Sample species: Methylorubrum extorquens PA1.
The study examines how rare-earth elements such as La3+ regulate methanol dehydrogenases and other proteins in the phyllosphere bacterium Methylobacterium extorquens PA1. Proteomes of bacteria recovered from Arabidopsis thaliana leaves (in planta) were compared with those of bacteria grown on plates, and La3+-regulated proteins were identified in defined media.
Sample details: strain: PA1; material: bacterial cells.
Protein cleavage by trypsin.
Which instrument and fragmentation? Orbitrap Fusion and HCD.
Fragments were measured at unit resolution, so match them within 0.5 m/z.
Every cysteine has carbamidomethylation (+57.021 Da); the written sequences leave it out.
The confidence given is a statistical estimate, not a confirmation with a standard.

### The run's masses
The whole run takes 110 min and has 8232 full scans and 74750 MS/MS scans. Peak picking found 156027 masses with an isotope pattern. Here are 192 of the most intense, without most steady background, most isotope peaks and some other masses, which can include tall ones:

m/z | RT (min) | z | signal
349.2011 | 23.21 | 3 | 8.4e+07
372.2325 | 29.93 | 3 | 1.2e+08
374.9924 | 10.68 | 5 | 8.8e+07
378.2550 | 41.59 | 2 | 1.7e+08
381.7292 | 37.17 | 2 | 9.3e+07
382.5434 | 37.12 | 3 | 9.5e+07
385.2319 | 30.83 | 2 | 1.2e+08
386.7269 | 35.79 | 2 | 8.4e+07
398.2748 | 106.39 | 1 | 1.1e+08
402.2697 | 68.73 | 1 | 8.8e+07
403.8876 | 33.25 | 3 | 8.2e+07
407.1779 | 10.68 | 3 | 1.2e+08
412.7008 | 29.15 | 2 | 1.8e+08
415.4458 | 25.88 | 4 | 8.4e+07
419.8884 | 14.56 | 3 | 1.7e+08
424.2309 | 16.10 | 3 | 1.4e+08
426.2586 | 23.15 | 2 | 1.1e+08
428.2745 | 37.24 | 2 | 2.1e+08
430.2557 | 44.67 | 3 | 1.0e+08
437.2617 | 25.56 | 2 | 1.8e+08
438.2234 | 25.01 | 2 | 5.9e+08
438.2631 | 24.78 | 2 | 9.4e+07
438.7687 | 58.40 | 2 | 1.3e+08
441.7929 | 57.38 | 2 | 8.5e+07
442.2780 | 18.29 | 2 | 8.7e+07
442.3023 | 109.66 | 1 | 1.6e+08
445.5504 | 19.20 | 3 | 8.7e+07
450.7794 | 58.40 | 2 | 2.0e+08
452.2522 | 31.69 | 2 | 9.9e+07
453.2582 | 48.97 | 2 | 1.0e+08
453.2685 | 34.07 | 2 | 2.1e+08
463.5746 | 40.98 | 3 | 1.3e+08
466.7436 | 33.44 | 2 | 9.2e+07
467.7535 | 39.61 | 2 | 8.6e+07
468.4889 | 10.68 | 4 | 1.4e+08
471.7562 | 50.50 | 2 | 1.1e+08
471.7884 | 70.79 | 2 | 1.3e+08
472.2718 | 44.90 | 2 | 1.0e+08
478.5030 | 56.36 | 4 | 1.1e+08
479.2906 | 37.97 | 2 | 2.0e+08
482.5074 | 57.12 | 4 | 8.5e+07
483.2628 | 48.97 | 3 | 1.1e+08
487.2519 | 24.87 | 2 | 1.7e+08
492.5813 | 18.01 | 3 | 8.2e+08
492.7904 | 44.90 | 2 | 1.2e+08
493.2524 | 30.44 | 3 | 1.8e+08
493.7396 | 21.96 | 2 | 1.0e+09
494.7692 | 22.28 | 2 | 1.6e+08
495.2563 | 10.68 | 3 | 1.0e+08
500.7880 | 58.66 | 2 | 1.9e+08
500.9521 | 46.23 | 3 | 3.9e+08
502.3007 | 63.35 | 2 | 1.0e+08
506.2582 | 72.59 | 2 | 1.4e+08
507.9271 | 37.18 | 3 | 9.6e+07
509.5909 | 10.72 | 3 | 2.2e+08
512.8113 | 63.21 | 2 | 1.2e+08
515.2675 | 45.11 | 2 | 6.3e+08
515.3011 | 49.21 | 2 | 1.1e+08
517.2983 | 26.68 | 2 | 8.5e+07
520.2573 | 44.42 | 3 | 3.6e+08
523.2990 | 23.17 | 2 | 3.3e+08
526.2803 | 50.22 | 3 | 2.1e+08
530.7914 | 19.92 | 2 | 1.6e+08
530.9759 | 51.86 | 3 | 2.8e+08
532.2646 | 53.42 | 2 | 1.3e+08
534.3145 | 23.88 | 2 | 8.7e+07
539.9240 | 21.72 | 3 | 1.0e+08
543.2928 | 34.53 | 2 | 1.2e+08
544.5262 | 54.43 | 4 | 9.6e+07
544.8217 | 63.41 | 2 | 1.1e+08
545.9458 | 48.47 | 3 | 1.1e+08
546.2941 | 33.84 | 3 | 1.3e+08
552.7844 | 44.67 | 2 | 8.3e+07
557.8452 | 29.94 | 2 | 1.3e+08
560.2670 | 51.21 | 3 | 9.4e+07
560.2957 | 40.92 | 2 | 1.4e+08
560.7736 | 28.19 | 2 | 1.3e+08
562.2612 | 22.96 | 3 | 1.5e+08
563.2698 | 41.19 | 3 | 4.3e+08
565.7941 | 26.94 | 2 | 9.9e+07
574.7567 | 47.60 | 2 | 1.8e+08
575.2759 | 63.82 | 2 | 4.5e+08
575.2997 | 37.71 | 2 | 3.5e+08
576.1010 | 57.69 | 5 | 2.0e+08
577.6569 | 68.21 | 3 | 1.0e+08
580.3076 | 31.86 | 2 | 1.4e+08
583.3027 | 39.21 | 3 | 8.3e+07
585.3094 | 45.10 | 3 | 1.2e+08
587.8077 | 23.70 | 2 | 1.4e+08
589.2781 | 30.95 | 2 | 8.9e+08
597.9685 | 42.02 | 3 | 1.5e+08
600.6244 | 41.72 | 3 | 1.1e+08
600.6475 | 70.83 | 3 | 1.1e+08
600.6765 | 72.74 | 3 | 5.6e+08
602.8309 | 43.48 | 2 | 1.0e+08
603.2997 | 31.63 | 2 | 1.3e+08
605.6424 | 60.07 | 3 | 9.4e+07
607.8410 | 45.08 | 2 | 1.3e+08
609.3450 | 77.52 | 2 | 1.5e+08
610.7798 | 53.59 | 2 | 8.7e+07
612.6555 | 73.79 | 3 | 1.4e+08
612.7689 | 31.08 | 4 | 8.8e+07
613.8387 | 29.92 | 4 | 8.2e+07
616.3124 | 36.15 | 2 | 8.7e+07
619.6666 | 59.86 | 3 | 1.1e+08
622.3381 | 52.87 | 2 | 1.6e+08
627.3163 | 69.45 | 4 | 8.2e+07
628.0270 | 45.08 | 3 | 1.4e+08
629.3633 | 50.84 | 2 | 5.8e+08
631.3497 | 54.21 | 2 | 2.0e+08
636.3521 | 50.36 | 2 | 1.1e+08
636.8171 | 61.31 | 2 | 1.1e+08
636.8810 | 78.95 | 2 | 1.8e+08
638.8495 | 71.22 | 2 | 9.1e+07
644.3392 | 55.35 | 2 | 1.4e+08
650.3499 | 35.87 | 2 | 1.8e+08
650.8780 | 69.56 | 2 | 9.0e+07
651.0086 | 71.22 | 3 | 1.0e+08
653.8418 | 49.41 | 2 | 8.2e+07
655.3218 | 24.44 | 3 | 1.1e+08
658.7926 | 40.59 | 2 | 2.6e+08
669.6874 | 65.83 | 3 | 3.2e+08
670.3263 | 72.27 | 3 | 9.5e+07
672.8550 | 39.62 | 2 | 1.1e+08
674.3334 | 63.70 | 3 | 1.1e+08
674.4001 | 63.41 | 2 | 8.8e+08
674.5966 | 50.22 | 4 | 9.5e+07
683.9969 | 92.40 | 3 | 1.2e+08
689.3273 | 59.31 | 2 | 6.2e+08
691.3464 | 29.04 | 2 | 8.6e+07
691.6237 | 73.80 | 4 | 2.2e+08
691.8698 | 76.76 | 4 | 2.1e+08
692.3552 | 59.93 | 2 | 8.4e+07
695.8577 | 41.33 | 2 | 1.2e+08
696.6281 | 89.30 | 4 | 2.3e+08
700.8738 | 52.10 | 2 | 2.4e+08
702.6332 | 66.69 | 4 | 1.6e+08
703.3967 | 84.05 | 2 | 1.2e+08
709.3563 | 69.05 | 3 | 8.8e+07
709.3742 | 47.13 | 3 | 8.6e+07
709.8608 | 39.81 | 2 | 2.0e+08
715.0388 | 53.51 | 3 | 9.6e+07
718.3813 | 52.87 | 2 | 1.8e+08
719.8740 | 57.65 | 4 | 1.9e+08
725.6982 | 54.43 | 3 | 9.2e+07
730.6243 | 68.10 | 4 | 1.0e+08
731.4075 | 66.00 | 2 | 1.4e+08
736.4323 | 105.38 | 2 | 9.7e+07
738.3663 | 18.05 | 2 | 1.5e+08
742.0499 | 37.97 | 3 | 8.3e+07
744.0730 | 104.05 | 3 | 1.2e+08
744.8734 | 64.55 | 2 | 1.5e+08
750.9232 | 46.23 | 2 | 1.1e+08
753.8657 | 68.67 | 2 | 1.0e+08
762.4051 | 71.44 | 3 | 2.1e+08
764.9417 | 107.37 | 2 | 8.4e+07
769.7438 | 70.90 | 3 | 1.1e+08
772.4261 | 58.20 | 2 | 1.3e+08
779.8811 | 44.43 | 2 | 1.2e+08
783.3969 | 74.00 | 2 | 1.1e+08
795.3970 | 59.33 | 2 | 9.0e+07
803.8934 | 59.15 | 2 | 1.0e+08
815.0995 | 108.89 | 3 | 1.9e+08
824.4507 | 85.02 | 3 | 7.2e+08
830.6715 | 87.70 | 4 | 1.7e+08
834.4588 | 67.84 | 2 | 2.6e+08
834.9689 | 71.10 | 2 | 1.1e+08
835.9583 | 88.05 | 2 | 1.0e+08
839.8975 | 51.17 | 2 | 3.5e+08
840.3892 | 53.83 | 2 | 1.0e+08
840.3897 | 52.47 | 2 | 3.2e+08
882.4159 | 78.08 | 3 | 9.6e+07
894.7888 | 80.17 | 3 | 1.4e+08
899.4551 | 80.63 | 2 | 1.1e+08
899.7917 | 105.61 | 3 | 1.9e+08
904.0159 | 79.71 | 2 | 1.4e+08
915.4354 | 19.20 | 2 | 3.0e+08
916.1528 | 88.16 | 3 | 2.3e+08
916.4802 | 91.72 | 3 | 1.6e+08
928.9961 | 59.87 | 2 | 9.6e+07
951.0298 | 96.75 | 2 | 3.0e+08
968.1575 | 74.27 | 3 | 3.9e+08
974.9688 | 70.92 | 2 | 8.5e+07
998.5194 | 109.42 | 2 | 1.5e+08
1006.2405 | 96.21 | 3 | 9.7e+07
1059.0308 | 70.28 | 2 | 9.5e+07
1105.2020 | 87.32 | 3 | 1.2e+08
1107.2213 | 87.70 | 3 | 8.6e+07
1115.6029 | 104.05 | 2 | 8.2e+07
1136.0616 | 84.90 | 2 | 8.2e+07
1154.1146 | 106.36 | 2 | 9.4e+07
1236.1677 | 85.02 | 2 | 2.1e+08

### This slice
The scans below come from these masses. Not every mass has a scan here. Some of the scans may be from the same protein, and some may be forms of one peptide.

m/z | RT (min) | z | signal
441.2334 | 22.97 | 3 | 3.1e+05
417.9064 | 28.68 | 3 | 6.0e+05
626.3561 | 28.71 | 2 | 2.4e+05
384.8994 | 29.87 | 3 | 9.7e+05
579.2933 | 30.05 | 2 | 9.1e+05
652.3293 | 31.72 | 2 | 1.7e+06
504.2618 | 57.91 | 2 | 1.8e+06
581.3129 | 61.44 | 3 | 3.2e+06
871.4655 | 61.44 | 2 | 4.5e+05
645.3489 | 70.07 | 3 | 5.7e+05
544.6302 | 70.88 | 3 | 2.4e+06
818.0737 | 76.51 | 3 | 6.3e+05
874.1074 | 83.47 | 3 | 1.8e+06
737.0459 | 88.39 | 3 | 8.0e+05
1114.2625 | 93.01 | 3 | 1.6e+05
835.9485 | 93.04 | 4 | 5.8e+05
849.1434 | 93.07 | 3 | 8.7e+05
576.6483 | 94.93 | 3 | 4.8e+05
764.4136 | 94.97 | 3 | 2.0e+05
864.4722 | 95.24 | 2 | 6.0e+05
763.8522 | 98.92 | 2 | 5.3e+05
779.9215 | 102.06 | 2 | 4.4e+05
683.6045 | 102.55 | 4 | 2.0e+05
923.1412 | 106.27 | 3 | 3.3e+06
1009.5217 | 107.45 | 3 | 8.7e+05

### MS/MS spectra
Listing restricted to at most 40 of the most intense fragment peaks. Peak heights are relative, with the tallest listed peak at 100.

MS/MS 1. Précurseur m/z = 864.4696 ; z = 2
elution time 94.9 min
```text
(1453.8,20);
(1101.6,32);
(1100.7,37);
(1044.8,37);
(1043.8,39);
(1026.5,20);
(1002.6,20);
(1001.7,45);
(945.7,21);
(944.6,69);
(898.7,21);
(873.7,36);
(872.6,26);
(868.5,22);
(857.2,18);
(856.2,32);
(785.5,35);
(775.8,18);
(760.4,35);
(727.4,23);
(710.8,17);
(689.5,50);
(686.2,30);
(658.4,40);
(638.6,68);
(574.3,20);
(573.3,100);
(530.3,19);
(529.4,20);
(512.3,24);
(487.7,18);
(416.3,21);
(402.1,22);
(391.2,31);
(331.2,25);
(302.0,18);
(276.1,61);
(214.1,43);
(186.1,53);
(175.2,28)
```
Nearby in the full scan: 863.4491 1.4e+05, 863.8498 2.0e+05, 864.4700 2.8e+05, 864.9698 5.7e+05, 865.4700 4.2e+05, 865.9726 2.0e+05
Putative IDs:
- NVSDLVVETLQQAGVR	0.99
From: Pyruvate dehydrogenase [ubiquinone] (poxB, A0A2N9AUP2, Methylorubrum extorquens)
Assignments: y1+ = 175.2 | a2+ = 186.1 | b2+ = 214.1 | y3+ = 331.2 | y4+ = 402.1 | b4+ = 416.3 | b5-NH3+ or y5-H2O+ = 512.3 | b5+ = 529.4 | y6+ = 658.4 | b7+ = 727.4 | y8+ = 872.6 | y9+ = 1001.7 | y9+ M+1 = 1002.6 | y10+ = 1100.7 | y10+ M+1 = 1101.6

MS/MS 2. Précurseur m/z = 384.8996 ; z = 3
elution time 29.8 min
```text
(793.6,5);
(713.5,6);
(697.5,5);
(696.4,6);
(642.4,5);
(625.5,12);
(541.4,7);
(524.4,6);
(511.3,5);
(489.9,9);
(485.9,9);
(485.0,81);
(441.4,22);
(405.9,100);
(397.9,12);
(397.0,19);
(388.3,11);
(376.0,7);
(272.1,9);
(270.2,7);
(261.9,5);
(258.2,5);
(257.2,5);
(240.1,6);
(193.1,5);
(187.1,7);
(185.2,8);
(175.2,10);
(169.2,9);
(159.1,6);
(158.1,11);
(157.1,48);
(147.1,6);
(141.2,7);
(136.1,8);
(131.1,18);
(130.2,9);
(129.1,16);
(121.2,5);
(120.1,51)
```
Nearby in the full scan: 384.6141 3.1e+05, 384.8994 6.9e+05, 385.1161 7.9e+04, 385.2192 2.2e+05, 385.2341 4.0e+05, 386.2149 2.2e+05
Putative IDs:
- ALSAPATLRPR	0.99
From: Pyruvate dehydrogenase [ubiquinone] (poxB, A0A2N9AUP2, Methylorubrum extorquens)
Assignments: a2+ or y1-H2O+ = 157.1 | y1+ = 175.2 | b2+ = 185.2 | y2+ or b3+ = 272.1 | y7-H2O++ = 397.0 | y7++ = 405.9 | b9++ or y8++ = 441.4 | y9++ = 485.0 | b10++ = 489.9 | b6+ = 511.3 | y4-NH3+ = 524.4 | y5-NH3+ = 625.5 | y5+ = 642.4 | y6-NH3+ = 696.4 | y6+ = 713.5

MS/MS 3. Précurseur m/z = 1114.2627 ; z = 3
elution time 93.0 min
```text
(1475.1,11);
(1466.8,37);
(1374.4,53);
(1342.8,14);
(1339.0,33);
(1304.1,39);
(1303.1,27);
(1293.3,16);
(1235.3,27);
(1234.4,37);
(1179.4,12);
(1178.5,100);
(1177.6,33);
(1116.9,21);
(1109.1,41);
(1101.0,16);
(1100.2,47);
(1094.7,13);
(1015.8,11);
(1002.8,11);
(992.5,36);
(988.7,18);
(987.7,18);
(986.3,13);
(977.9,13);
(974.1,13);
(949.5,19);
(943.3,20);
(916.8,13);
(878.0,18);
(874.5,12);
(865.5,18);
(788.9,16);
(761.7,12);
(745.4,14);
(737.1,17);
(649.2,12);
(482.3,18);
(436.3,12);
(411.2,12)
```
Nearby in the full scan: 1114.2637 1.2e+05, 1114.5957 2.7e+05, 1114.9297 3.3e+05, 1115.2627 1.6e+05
Putative IDs:
- TPVLAIAAHIPSSEIGLNYFQATRPEELFR	0.60
From: Pyruvate dehydrogenase [ubiquinone] (poxB, A0A2N9AUP2, Methylorubrum extorquens), if the peptide is right
Assignments: b4+ = 411.2 | b5+ = 482.3 | b9+ = 874.5 | y16++ or y26+++ = 977.9 | b10+ = 987.7 | y20++ = 1177.6 | y21++ = 1234.4 | y22++ = 1303.1

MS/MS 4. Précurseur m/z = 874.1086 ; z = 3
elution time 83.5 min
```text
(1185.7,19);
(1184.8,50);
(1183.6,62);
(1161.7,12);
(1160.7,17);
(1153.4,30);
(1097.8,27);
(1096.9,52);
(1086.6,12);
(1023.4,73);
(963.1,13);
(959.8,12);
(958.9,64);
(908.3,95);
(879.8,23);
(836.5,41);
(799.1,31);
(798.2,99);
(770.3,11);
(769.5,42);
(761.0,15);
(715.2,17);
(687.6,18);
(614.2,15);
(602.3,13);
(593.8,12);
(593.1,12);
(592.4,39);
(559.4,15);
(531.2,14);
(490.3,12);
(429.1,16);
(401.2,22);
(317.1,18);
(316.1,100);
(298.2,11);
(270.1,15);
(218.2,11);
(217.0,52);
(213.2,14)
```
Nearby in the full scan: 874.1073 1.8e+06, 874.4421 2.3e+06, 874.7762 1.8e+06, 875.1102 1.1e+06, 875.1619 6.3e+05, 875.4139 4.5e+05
Putative IDs:
- SEVLFETGYGPSGLPHIGTFGEVAR	0.99
From: Lysine--tRNA ligase (lysS, A0A2N9AQG4, Methylorubrum extorquens)
Assignments: b2+ = 217.0 | b3-H2O+ = 298.2 | b3+ = 316.1 | a4+ = 401.2 | b4+ = 429.1 | y5+ = 531.2 | y11++ = 592.4 | y15++ = 769.5 | y16++ = 798.2 | y8+ or b16++ = 836.5 | y17++ = 879.8 | y18++ = 908.3 | y19++ = 958.9 | b19-H2O++ = 963.1 | y20++ = 1023.4 | y10+ = 1086.6 | y21++ = 1096.9 | y22++ = 1153.4 | y11+ = 1183.6 | y11+ M+1 = 1184.8

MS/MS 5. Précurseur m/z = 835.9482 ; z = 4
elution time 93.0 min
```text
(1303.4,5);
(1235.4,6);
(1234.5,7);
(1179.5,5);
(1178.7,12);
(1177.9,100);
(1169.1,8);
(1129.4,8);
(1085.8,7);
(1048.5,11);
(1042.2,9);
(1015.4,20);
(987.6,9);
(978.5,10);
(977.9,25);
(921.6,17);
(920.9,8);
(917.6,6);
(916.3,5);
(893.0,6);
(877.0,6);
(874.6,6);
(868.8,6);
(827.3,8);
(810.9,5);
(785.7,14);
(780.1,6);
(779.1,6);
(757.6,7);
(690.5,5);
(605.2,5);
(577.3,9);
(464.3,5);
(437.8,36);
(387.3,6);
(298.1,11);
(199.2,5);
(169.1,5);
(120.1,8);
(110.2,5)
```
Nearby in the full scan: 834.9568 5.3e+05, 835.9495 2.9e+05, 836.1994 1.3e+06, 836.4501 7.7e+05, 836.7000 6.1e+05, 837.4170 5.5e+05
Putative IDs:
- TPVLAIAAHIPSSEIGLNYFQATRPEELFR	0.90
From: Pyruvate dehydrogenase [ubiquinone] (poxB, A0A2N9AUP2, Methylorubrum extorquens)
Assignments: imm. H = 110.2 | imm. F = 120.1 | b2+ = 199.2 | b3+ = 298.1 | b9++ = 437.8 | b5-H2O+ = 464.3 | b6-H2O+ or b12-H2O++ = 577.3 | y12++ = 779.1 | y20+++ = 785.7 | y22+++ = 868.8 | b9+ = 874.6 | y24+++ = 916.3 | y15++ = 920.9 | y16++ or y26+++ = 977.9 | b10+ = 987.6 | y27+++ = 1015.4 | y17++ = 1042.2 | y28+++ or b20++ = 1048.5 | y18++ = 1085.8 | y19++ = 1129.4 | y20++ = 1177.9 | y21++ = 1234.5

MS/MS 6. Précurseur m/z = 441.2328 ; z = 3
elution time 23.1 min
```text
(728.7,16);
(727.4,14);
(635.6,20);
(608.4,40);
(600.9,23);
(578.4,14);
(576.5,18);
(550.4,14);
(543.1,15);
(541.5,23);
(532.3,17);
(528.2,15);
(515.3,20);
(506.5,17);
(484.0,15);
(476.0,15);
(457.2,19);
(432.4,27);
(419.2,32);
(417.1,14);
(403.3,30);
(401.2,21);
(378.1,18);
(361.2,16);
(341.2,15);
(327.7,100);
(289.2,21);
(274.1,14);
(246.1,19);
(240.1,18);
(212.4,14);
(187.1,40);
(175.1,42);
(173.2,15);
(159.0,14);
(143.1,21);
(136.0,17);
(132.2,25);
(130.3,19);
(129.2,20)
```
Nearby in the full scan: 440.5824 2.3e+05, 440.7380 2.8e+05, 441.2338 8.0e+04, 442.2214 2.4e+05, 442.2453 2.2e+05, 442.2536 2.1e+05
Putative IDs:
- AGKGGTASGEAFLR	0.65
- WRGFKDVADAR as its M+1 isotope	0.05
From: Methionyl-tRNA formyltransferase (fmt, B7KVW4, Methylorubrum extorquens), if the peptide is right
Assignments (best match): b2+ = 129.2 | y1+ = 175.1 | y4+ = 506.5 | y5+ = 635.6

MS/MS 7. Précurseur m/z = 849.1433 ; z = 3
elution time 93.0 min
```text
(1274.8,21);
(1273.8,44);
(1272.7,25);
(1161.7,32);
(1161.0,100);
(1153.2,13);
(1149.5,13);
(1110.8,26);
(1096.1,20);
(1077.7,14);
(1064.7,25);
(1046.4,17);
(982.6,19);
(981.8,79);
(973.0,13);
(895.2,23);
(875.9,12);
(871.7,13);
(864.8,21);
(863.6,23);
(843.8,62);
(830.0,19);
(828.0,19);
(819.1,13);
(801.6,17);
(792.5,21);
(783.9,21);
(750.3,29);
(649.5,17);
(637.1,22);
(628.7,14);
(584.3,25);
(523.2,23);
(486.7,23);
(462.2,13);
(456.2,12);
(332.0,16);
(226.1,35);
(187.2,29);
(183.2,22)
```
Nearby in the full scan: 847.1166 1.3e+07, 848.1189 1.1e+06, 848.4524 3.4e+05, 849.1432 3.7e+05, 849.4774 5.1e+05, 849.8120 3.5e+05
Putative IDs:
- PQTEQPGRPAPIPLTVLTGFLGAGK	0.90
From: Putative GTPase, putative cobalamin biosynthesis protein (CobW homolog) (TK0001_4911, A0A2N9AVY5, Methylorubrum extorquens)
Assignments: y2-NH3+ = 187.2 | b2+ = 226.1 | y4+ = 332.0 | b4+ = 456.2 | b5+ = 584.3 | b12++ = 637.1 | y7+ = 649.5 | y8+ = 750.3 | b15-NH3++ or b15-H2O++ = 783.9 | b15++ = 792.5 | y9+ = 863.6 | y20++ = 981.8 | y23++ = 1161.0 | b12+ = 1272.7 | y13+ = 1273.8 | y13+ M+1 = 1274.8

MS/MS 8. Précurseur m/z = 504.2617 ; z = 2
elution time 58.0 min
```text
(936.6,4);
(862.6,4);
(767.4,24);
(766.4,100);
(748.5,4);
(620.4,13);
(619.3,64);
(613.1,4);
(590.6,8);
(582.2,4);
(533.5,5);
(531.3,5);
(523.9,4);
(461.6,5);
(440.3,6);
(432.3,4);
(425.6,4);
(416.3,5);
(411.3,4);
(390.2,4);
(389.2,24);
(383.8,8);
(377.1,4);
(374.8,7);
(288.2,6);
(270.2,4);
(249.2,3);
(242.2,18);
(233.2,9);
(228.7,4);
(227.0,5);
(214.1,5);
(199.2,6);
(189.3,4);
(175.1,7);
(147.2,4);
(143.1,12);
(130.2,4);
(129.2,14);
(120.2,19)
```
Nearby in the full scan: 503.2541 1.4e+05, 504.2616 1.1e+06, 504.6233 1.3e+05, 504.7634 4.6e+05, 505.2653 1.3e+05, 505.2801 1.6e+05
Putative IDs:
- AGIFDDTLR	0.99
From: Lysine--tRNA ligase (lysS, A0A2N9AQG4, Methylorubrum extorquens)
Assignments: imm. F = 120.2 | b2+ = 129.2 | y1+ = 175.1 | a3+ = 214.1 | b3+ = 242.2 | y2-H2O+ = 270.2 | y2+ = 288.2 | y6++ = 383.8 | b4+ or y3+ = 389.2 | y7++ = 440.3 | y5+ = 619.3 | y5+ M+1 = 620.4 | y6-H2O+ = 748.5 | y6+ = 766.4 | y6+ M+1 = 767.4 | y8+ = 936.6

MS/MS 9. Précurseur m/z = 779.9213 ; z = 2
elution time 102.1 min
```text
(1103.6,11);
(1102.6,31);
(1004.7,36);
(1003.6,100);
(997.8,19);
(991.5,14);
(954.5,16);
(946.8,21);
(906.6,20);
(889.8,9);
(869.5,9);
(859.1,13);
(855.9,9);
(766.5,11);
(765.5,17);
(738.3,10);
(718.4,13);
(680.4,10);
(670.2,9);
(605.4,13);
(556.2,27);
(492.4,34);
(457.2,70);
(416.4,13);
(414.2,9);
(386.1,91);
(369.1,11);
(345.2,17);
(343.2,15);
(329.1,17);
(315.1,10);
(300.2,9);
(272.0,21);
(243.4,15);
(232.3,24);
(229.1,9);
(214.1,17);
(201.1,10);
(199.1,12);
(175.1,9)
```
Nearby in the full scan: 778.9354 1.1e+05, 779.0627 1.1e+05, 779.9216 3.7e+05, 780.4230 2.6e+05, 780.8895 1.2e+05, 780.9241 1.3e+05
Putative IDs:
- AAKDAGRGLDTGLTGR	0.35
From: Phage tail tape measure protein domain-containing protein (TK0001_3687, A0A2N9ASI3, Methylorubrum extorquens), if the peptide is right
Assignments: y1+ = 175.1 | y2-H2O+ = 214.1 | y2+ = 232.3 | y3-H2O+ = 315.1 | b4-NH3+ = 369.1 | b4+ = 386.1 | b5+ = 457.2 | b7+ = 670.2 | y11+ = 1102.6 | y11+ M+1 = 1103.6

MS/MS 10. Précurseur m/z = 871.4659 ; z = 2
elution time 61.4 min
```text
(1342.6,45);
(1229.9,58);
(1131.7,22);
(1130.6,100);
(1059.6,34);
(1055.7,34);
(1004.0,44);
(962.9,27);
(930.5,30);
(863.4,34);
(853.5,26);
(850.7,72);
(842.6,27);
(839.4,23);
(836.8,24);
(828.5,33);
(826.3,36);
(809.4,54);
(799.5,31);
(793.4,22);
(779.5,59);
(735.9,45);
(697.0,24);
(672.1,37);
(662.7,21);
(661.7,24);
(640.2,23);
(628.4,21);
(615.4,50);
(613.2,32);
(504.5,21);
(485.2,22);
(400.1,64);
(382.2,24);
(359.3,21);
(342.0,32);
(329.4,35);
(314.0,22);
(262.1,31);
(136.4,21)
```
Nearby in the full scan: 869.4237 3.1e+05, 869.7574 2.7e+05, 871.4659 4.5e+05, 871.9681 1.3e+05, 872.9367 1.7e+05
Putative IDs:
- ALSGALVAEHAAFLESR	0.99
From: Lysine--tRNA ligase (lysS, A0A2N9AQG4, Methylorubrum extorquens)
Assignments: y2+ = 262.1 | b4+ = 329.4 | b5-H2O+ = 382.2 | b5+ = 400.1 | a6+ = 485.2 | y4+ = 504.5 | y11++ = 615.4 | y12++ = 672.1 | y14++ = 735.9 | y15++ = 779.5 | y7+ = 793.4 | p-NH3++ = 863.4 | y8+ = 930.5 | y9+ = 1059.6 | y10+ = 1130.6 | y10+ M+1 = 1131.7 | y11+ = 1229.9 | y12+ = 1342.6

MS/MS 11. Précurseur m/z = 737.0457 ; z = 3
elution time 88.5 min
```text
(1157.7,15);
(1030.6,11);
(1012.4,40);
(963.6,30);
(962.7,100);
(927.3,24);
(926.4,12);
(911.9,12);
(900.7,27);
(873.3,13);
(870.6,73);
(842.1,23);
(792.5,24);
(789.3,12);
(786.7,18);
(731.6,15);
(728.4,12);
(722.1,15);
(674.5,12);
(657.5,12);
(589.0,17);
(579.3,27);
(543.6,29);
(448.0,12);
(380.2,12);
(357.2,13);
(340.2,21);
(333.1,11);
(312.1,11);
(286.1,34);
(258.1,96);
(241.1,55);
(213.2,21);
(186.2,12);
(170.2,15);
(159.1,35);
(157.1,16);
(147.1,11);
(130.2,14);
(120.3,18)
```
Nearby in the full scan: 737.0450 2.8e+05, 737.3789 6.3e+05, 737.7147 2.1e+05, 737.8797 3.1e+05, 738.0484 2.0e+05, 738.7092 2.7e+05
Putative IDs:
- WVALGVDYEMAGKDLIDSVK	0.99
From: Lysine--tRNA ligase (lysS, A0A2N9AQG4, Methylorubrum extorquens)
Assignments: y1+ = 147.1 | imm. W = 159.1 | a2+ = 258.1 | b2+ = 286.1 | y3+ = 333.1 | b3+ = 357.2 | y4+ = 448.0 | y11++ = 589.0 | y6+ = 674.5 | y7+ = 789.3 | y14++ = 792.5 | y15++ = 842.1 | y16++ = 870.6 | y17++ = 927.3 | y18++ = 962.7 | y19++ = 1012.4

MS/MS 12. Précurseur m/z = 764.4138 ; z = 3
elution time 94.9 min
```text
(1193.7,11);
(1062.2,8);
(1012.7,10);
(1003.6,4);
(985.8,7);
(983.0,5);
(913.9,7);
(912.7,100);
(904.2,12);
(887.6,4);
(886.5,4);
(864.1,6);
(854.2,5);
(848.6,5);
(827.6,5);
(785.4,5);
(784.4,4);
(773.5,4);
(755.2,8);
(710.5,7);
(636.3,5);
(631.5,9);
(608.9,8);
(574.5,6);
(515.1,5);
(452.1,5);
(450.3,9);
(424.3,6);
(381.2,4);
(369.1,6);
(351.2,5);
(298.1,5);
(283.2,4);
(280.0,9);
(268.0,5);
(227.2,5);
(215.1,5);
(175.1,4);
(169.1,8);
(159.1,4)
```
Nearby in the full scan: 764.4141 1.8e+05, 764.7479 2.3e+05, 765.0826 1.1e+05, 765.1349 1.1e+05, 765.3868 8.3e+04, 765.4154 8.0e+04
Putative IDs:
- APVTVPPADELDRLADLLNGSK	0.90
From: Pyruvate dehydrogenase [ubiquinone] (poxB, A0A2N9AUP2, Methylorubrum extorquens)
Assignments: b2+ = 169.1 | b3+ = 268.0 | b4-H2O+ = 351.2 | b4+ = 369.1 | b5-H2O+ = 450.3 | y17+++ = 608.9 | y6+ = 631.5 | b15++ = 773.5 | y16++ = 864.1 | y17++ = 912.7 | y19-H2O++ = 1003.6 | y19++ = 1012.7 | y20++ = 1062.2

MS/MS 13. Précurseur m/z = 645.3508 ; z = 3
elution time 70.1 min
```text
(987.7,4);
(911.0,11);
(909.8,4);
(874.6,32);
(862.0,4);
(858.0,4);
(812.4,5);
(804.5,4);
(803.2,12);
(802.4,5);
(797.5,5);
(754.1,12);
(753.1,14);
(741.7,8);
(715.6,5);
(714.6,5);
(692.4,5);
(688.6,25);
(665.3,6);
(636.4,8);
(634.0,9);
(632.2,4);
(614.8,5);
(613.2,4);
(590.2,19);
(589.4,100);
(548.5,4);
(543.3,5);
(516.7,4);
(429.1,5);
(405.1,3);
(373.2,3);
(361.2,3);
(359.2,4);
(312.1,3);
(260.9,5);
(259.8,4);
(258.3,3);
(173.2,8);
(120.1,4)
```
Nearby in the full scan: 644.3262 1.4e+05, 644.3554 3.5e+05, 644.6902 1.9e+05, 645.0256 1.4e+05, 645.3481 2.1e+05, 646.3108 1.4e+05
Putative IDs: no confident match

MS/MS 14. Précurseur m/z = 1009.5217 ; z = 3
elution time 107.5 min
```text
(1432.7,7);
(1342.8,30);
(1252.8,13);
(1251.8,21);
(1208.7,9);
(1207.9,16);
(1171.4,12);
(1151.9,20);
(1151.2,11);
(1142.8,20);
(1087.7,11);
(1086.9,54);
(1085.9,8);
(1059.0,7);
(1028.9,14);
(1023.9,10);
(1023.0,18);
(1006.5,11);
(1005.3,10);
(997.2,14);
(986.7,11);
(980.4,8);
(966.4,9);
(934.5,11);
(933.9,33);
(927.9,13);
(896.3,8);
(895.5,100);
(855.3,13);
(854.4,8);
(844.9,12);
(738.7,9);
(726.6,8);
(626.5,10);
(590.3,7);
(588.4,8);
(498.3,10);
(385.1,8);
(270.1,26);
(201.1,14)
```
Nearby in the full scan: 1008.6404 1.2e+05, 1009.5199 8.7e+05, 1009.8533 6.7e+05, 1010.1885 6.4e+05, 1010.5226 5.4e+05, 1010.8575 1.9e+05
Putative IDs:
- VEDPGDLEGAIQDVLSHPGPALLDVVTNR	0.90
From: Pyruvate dehydrogenase [ubiquinone] (poxB, A0A2N9AUP2, Methylorubrum extorquens)
Assignments: a2+ = 201.1 | b5+ = 498.3 | y5+ = 588.4 | y12++ = 626.5 | b7+ = 726.6 | y14++ = 738.7 | y16++ = 844.9 | b8+ = 855.3 | y26+++ = 895.5 | y27+++ = 933.9 | y18++ = 966.4 | b20-H2O++ = 1005.3 | y19++ = 1023.0 | y21++ = 1086.9 | y22++ = 1151.2 | y23++ = 1207.9 | y12+ = 1251.8 | y12+ M+1 = 1252.8

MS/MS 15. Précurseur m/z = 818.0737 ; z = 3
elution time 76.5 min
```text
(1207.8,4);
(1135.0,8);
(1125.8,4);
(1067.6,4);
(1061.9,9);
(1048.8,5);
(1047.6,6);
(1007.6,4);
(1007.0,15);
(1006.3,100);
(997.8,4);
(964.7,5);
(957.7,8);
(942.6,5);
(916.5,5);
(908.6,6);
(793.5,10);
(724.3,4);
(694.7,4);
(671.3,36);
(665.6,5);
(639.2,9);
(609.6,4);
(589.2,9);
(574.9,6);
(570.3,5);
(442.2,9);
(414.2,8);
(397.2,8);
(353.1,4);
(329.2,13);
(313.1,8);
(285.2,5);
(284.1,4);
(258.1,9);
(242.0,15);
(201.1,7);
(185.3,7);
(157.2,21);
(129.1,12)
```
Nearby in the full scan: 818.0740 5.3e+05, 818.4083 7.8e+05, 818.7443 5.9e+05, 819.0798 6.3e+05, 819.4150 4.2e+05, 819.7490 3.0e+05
Putative IDs:
- ALGAEPPEGFNYELFLDEKGQK	0.90
From: Lysine--tRNA ligase (lysS, A0A2N9AQG4, Methylorubrum extorquens)
Assignments: y1-H2O+ or y2-H2O++ = 129.1 | b4++ = 157.2 | b3+ = 242.0 | y2-NH3+ = 258.1 | b4+ = 313.1 | a5+ = 414.2 | b5+ = 442.2 | y5+ = 589.2 | y17+++ = 671.3 | y16++ = 957.7 | y17++ = 1006.3 | y18-NH3++ or y18-H2O++ = 1061.9 | y20++ = 1135.0

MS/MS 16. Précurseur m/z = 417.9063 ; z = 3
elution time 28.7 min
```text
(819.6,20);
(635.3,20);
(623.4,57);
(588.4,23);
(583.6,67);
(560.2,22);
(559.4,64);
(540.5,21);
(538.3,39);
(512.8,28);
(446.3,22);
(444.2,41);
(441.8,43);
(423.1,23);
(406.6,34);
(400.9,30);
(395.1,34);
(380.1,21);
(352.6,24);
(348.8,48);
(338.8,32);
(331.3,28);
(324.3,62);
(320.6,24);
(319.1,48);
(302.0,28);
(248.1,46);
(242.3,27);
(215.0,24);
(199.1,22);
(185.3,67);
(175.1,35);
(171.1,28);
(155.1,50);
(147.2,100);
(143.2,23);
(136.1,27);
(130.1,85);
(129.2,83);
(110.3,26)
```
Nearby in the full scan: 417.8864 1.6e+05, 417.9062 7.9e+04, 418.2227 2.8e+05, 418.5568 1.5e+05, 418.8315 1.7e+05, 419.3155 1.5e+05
Putative IDs:
- QAAVADHLVVTK	0.99
From: Putative GTPase, putative cobalamin biosynthesis protein (CobW homolog) (TK0001_4911, A0A2N9AVY5, Methylorubrum extorquens)
Assignments: y1-H2O+ = 129.2 | b3++ = 136.1 | y1+ = 147.2 | y2+ = 248.1 | y6++ = 348.8 | y7++ = 406.6 | b5-H2O+ = 423.1 | y8++ = 441.8 | y4+ = 446.3 | y5+ = 559.4 | y5+ M+1 = 560.2

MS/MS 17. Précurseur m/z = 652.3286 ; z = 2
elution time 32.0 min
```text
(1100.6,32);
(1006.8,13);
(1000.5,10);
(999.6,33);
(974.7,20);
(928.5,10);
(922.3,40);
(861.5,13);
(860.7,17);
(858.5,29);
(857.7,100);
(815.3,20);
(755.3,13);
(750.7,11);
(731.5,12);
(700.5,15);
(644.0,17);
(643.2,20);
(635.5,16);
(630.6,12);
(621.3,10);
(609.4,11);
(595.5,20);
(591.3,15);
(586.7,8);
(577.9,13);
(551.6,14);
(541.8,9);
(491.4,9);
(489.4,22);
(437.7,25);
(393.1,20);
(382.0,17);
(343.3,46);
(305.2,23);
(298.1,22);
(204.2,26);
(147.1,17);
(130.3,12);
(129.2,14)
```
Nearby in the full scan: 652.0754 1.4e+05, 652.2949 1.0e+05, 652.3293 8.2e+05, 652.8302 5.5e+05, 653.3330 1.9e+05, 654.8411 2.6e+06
Putative IDs:
- AREDLDDLATGK	0.99
From: Pyruvate dehydrogenase [ubiquinone] (poxB, A0A2N9AUP2, Methylorubrum extorquens)
Assignments: y1-H2O+ = 129.2 | y1+ = 147.1 | y2+ = 204.2 | y3+ = 305.2 | y5+ = 489.4 | p-H2O++ = 643.2 | b6+ = 700.5 | b7+ = 815.3 | b8+ = 928.5 | b9+ = 999.6 | b9+ M+1 = 1000.5 | b10+ = 1100.6

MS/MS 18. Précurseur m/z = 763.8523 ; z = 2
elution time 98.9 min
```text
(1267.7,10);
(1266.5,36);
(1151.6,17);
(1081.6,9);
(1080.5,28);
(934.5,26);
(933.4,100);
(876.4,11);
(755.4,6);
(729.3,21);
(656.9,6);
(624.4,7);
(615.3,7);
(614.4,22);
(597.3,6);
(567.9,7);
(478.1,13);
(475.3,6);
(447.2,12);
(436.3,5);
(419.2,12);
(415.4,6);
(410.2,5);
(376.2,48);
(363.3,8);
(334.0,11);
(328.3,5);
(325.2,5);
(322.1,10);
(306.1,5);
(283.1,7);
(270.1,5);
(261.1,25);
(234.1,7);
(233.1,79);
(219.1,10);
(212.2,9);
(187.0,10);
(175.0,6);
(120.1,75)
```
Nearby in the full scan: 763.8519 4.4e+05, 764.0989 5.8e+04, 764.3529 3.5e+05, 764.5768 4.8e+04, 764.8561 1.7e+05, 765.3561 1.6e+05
Putative IDs:
- FLDAFGFDYEFR	0.99
From: Lysine--tRNA ligase (lysS, A0A2N9AQG4, Methylorubrum extorquens)
Assignments: y1+ = 175.0 | a2+ = 233.1 | b2+ = 261.1 | y2+ = 322.1 | b3+ = 376.2 | a4+ = 419.2 | b4+ = 447.2 | y4-NH3+ = 597.3 | y4+ = 614.4 | y4+ M+1 = 615.3 | y5+ = 729.3 | y6+ = 876.4 | y7+ = 933.4 | y7+ M+1 = 934.5 | y8+ = 1080.5 | y8+ M+1 = 1081.6 | y9+ = 1151.6 | y10+ = 1266.5 | y10+ M+1 = 1267.7

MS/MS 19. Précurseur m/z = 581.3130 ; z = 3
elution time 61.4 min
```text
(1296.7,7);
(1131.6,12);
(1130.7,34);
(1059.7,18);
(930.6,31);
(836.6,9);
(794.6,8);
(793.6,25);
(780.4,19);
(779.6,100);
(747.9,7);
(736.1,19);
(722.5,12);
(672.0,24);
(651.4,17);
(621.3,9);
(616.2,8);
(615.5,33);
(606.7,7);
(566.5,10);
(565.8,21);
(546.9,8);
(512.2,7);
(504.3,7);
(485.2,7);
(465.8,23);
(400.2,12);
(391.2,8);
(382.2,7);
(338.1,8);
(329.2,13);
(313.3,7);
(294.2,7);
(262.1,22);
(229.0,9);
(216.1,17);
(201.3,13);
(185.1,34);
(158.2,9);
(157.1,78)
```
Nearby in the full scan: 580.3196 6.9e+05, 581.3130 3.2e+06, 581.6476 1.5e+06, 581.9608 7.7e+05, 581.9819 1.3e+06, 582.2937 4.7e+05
Same neutral mass as scan 10, at another charge and at about the same time. Shared peaks include that scan's y7+, y8+, y9+, y10+, y11++, y12++, y14++ and y15++.
Putative IDs:
- ALSGALVAEHAAFLESR	0.99
From: Lysine--tRNA ligase (lysS, A0A2N9AQG4, Methylorubrum extorquens)
Assignments: a2+ or y1-H2O+ = 157.1 | b2+ = 185.1 | y2+ = 262.1 | b4+ = 329.2 | b5-H2O+ = 382.2 | y3+ = 391.2 | b5+ = 400.2 | y8++ = 465.8 | y4+ = 504.3 | y10++ = 565.8 | y11++ = 615.5 | y5+ = 651.4 | y12++ = 672.0 | y6+ = 722.5 | y14++ = 736.1 | y15++ = 779.6 | y7+ = 793.6 | y7+ M+1 = 794.6 | y8+ = 930.6 | y9+ = 1059.7 | y10+ = 1130.7 | y10+ M+1 = 1131.6

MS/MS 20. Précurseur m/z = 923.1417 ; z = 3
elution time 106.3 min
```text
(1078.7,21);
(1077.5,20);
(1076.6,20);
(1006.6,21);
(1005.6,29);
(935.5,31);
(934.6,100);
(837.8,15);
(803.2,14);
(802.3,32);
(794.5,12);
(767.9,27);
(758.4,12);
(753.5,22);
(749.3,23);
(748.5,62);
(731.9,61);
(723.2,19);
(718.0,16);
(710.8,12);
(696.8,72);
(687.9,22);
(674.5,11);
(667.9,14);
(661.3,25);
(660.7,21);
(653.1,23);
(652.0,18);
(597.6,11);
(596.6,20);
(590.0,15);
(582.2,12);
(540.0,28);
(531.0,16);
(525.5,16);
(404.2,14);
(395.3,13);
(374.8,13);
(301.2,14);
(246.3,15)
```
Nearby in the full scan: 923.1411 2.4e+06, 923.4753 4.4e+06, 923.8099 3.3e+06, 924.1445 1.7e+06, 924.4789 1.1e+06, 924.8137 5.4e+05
Putative IDs:
- SAPLRLDPDILEAAASAAAWPFEEAR	0.99
From: Lysine--tRNA ligase (lysS, A0A2N9AQG4, Methylorubrum extorquens)
Assignments: y2+ = 246.3 | y6++ = 374.8 | b5+ = 525.5 | b10++ = 540.0 | b11++ = 596.6 | b13++ = 696.8 | b14-H2O++ = 723.2 | b14++ = 731.9 | y6+ = 748.5 | y6+ M+1 = 749.3 | b7+ = 753.5 | b15++ = 767.9 | b16-H2O++ = 802.3 | y7+ = 934.6 | y7+ M+1 = 935.5 | y8+ = 1005.6 | y8+ M+1 = 1006.6 | y9+ = 1076.6 | b10+ = 1078.7

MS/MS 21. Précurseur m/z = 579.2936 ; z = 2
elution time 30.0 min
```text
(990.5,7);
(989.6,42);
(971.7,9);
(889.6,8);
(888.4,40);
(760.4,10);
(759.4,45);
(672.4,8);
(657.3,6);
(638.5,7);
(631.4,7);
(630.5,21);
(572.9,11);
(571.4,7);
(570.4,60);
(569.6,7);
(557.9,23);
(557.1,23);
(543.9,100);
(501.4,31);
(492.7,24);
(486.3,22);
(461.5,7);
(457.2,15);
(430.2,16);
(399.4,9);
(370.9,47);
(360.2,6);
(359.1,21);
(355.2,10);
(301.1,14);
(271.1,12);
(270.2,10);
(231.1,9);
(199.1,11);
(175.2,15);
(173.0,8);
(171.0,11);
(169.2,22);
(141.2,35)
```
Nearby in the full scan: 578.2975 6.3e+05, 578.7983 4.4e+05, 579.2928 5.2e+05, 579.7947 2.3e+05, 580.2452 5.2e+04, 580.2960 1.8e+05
Putative IDs:
- APTEEEAAALR	0.99
From: Lysine--tRNA ligase (lysS, A0A2N9AQG4, Methylorubrum extorquens)
Assignments: a2+ = 141.2 | b2+ = 169.2 | y1+ = 175.2 | b3+ = 270.2 | y2-NH3+ = 271.1 | y3+ = 359.1 | y3+ M+1 = 360.2 | b4+ = 399.4 | y4+ = 430.2 | y9-H2O++ = 486.3 | y5+ = 501.4 | y10++ = 543.9 | p-H2O++ = 570.4 | y6+ = 630.5 | y6+ M+1 = 631.4 | b6+ = 657.3 | y7+ = 759.4 | y7+ M+1 = 760.4 | y8+ = 888.4 | y8+ M+1 = 889.6 | y9+ = 989.6 | y9+ M+1 = 990.5

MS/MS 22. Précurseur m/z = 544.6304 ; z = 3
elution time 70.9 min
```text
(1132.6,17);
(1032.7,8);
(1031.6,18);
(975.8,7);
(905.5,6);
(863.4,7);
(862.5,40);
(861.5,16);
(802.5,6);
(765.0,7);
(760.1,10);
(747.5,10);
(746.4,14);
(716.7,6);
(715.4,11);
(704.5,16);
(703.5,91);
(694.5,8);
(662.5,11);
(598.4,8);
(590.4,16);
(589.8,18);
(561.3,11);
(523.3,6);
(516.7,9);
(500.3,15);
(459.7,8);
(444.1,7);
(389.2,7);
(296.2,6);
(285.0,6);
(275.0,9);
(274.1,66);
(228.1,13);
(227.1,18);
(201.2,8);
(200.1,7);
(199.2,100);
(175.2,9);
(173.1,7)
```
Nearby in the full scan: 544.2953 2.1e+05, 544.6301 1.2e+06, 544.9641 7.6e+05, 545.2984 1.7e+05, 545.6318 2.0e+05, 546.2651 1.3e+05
Putative IDs:
- LLGGLFGLDGKGDDVR	0.99
From: Putative GTPase, putative cobalamin biosynthesis protein (CobW homolog) (TK0001_4911, A0A2N9AVY5, Methylorubrum extorquens)
Assignments: y1+ = 175.2 | a2+ = 199.2 | b2+ = 227.1 | y2+ = 274.1 | y3+ = 389.2 | y10++ = 516.7 | y5+ = 561.3 | y11++ = 589.8 | y14-H2O++ = 694.5 | y14++ = 703.5 | y7+ = 746.4 | y15++ = 760.1 | y8+ = 861.5 | y10+ = 1031.6 | y10+ M+1 = 1032.7

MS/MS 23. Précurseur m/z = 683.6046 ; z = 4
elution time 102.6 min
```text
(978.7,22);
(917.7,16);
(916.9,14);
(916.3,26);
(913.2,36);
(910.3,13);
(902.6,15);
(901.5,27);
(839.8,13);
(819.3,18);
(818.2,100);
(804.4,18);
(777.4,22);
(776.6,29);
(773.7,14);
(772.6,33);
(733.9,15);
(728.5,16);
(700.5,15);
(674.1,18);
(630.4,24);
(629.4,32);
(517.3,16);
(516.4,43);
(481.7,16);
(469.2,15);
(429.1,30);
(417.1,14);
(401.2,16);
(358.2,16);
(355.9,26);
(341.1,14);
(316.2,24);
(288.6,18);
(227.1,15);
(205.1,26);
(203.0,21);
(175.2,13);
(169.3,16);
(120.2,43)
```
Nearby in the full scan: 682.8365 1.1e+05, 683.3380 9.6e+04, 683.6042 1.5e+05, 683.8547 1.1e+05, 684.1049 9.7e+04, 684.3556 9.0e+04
Putative IDs:
- AFHLTSDEPVPRPTFEMFLDLLR	0.99
From: Putative GTPase, putative cobalamin biosynthesis protein (CobW homolog) (TK0001_4911, A0A2N9AVY5, Methylorubrum extorquens)
Assignments: imm. F = 120.2 | y1+ = 175.2 | y3+ = 401.2 | b4+ = 469.2 | y4+ = 516.4 | y4+ M+1 = 517.3 | y5+ = 629.4 | b7+ = 772.6 | b7+ M+1 = 773.7 | y6+ = 776.6 | y13++ = 818.2 | b8+ = 901.5 | b8+ M+1 = 902.6 | b16++ = 913.2 | y15++ = 916.3 | b17++ = 978.7

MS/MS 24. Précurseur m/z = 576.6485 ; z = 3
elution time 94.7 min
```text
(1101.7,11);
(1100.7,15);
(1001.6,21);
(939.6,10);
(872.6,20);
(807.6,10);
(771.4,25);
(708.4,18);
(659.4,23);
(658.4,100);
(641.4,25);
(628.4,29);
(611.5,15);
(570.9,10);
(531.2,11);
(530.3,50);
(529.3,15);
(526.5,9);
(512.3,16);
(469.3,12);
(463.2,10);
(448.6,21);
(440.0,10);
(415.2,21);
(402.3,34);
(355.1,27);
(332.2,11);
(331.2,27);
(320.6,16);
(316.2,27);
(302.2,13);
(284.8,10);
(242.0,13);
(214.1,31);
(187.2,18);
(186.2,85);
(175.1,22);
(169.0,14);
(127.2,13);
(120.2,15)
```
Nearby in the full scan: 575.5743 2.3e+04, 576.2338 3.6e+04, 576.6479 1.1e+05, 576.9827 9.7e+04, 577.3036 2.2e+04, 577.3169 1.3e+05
Same neutral mass as scan 1, in a different charge state and at about the same time. The peaks in common include that scan's b5+, y1+, y3+, y4+, y6+, y8+, y9+ and y10+.
Putative IDs:
- NVSDLVVETLQQAGVR	0.99
From: Pyruvate dehydrogenase [ubiquinone] (poxB, A0A2N9AUP2, Methylorubrum extorquens)
Assignments: y1+ = 175.1 | a2+ = 186.2 | b2+ = 214.1 | y3+ = 331.2 | y4+ = 402.3 | b5-NH3+ or y5-H2O+ = 512.3 | b5+ = 529.3 | y5+ = 530.3 | y5+ M+1 = 531.2 | p-H2O+++ = 570.9 | b6+ = 628.4 | y6-NH3+ = 641.4 | y6+ = 658.4 | y6+ M+1 = 659.4 | y7+ = 771.4 | y15++ = 807.6 | y8+ = 872.6 | y9+ = 1001.6 | y10+ = 1100.7 | y10+ M+1 = 1101.7

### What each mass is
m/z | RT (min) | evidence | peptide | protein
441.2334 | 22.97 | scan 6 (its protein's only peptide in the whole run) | AGKGGTASGEAFLR (uncertain) | fmt, if the peptide is right (rests on one peptide)
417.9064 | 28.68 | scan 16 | QAAVADHLVVTK | Putative GTPase, putative cobalamin biosynthesis protein (CobW homolog) (A0A2N9AVY5)
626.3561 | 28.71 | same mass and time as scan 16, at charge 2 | QAAVADHLVVTK | Putative GTPase, putative cobalamin biosynthesis protein (CobW homolog) (A0A2N9AVY5)
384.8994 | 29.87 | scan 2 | ALSAPATLRPR | poxB
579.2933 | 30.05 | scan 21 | APTEEEAAALR | lysS
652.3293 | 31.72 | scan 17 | AREDLDDLATGK | poxB
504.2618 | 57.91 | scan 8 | AGIFDDTLR | lysS
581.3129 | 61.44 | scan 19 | ALSGALVAEHAAFLESR | lysS
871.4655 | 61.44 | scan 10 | ALSGALVAEHAAFLESR | lysS
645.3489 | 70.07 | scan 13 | unknown | -
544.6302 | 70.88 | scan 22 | LLGGLFGLDGKGDDVR | Putative GTPase, putative cobalamin biosynthesis protein (CobW homolog) (A0A2N9AVY5)
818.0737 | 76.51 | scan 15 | ALGAEPPEGFNYELFLDEKGQK | lysS
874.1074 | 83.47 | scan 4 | SEVLFETGYGPSGLPHIGTFGEVAR | lysS
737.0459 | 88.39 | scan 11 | WVALGVDYEMAGKDLIDSVK | lysS
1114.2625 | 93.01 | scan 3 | TPVLAIAAHIPSSEIGLNYFQATRPEELFR (uncertain) | poxB, if the peptide is right
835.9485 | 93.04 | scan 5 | TPVLAIAAHIPSSEIGLNYFQATRPEELFR | poxB
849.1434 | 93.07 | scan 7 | PQTEQPGRPAPIPLTVLTGFLGAGK | Putative GTPase, putative cobalamin biosynthesis protein (CobW homolog) (A0A2N9AVY5)
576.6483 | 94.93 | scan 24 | NVSDLVVETLQQAGVR | poxB
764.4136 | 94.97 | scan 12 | APVTVPPADELDRLADLLNGSK | poxB
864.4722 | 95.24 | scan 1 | NVSDLVVETLQQAGVR | poxB
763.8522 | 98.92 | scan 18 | FLDAFGFDYEFR | lysS
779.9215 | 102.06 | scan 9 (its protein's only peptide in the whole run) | AAKDAGRGLDTGLTGR (only a guess) | Phage tail tape measure protein domain-containing protein (A0A2N9ASI3), if the peptide is right (rests on one peptide)
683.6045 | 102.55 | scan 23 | AFHLTSDEPVPRPTFEMFLDLLR | Putative GTPase, putative cobalamin biosynthesis protein (CobW homolog) (A0A2N9AVY5)
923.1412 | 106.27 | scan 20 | SAPLRLDPDILEAAASAAAWPFEEAR | lysS
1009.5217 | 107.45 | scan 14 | VEDPGDLEGAIQDVLSHPGPALLDVVTNR | poxB

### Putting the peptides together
- Scans 1, 2, 5, 12, 14, 17 and 24: 6 peptides of Pyruvate dehydrogenase [ubiquinone] (poxB, A0A2N9AUP2, Methylorubrum extorquens). These scans cover residues 5-20, 94-123, 173-205, 345-356 and 506-534 of its 577 residues. Scan 3 may belong here too.
- Scans 4, 8, 10, 11, 15, 18, 19, 20 and 21: 8 peptides of Lysine--tRNA ligase (lysS, A0A2N9AQG4, Methylorubrum extorquens). These scans cover residues 17-42, 54-78, 153-164, 172-180, 265-284, 292-313, 465-475 and 561-577 of its 582 residues.
- Scans 7, 16, 22 and 23: 4 peptides of Putative GTPase, putative cobalamin biosynthesis protein (CobW homolog) (TK0001_4911, A0A2N9AVY5, Methylorubrum extorquens). These scans cover residues 2-26, 158-169, 203-218 and 250-272 of its 366 residues.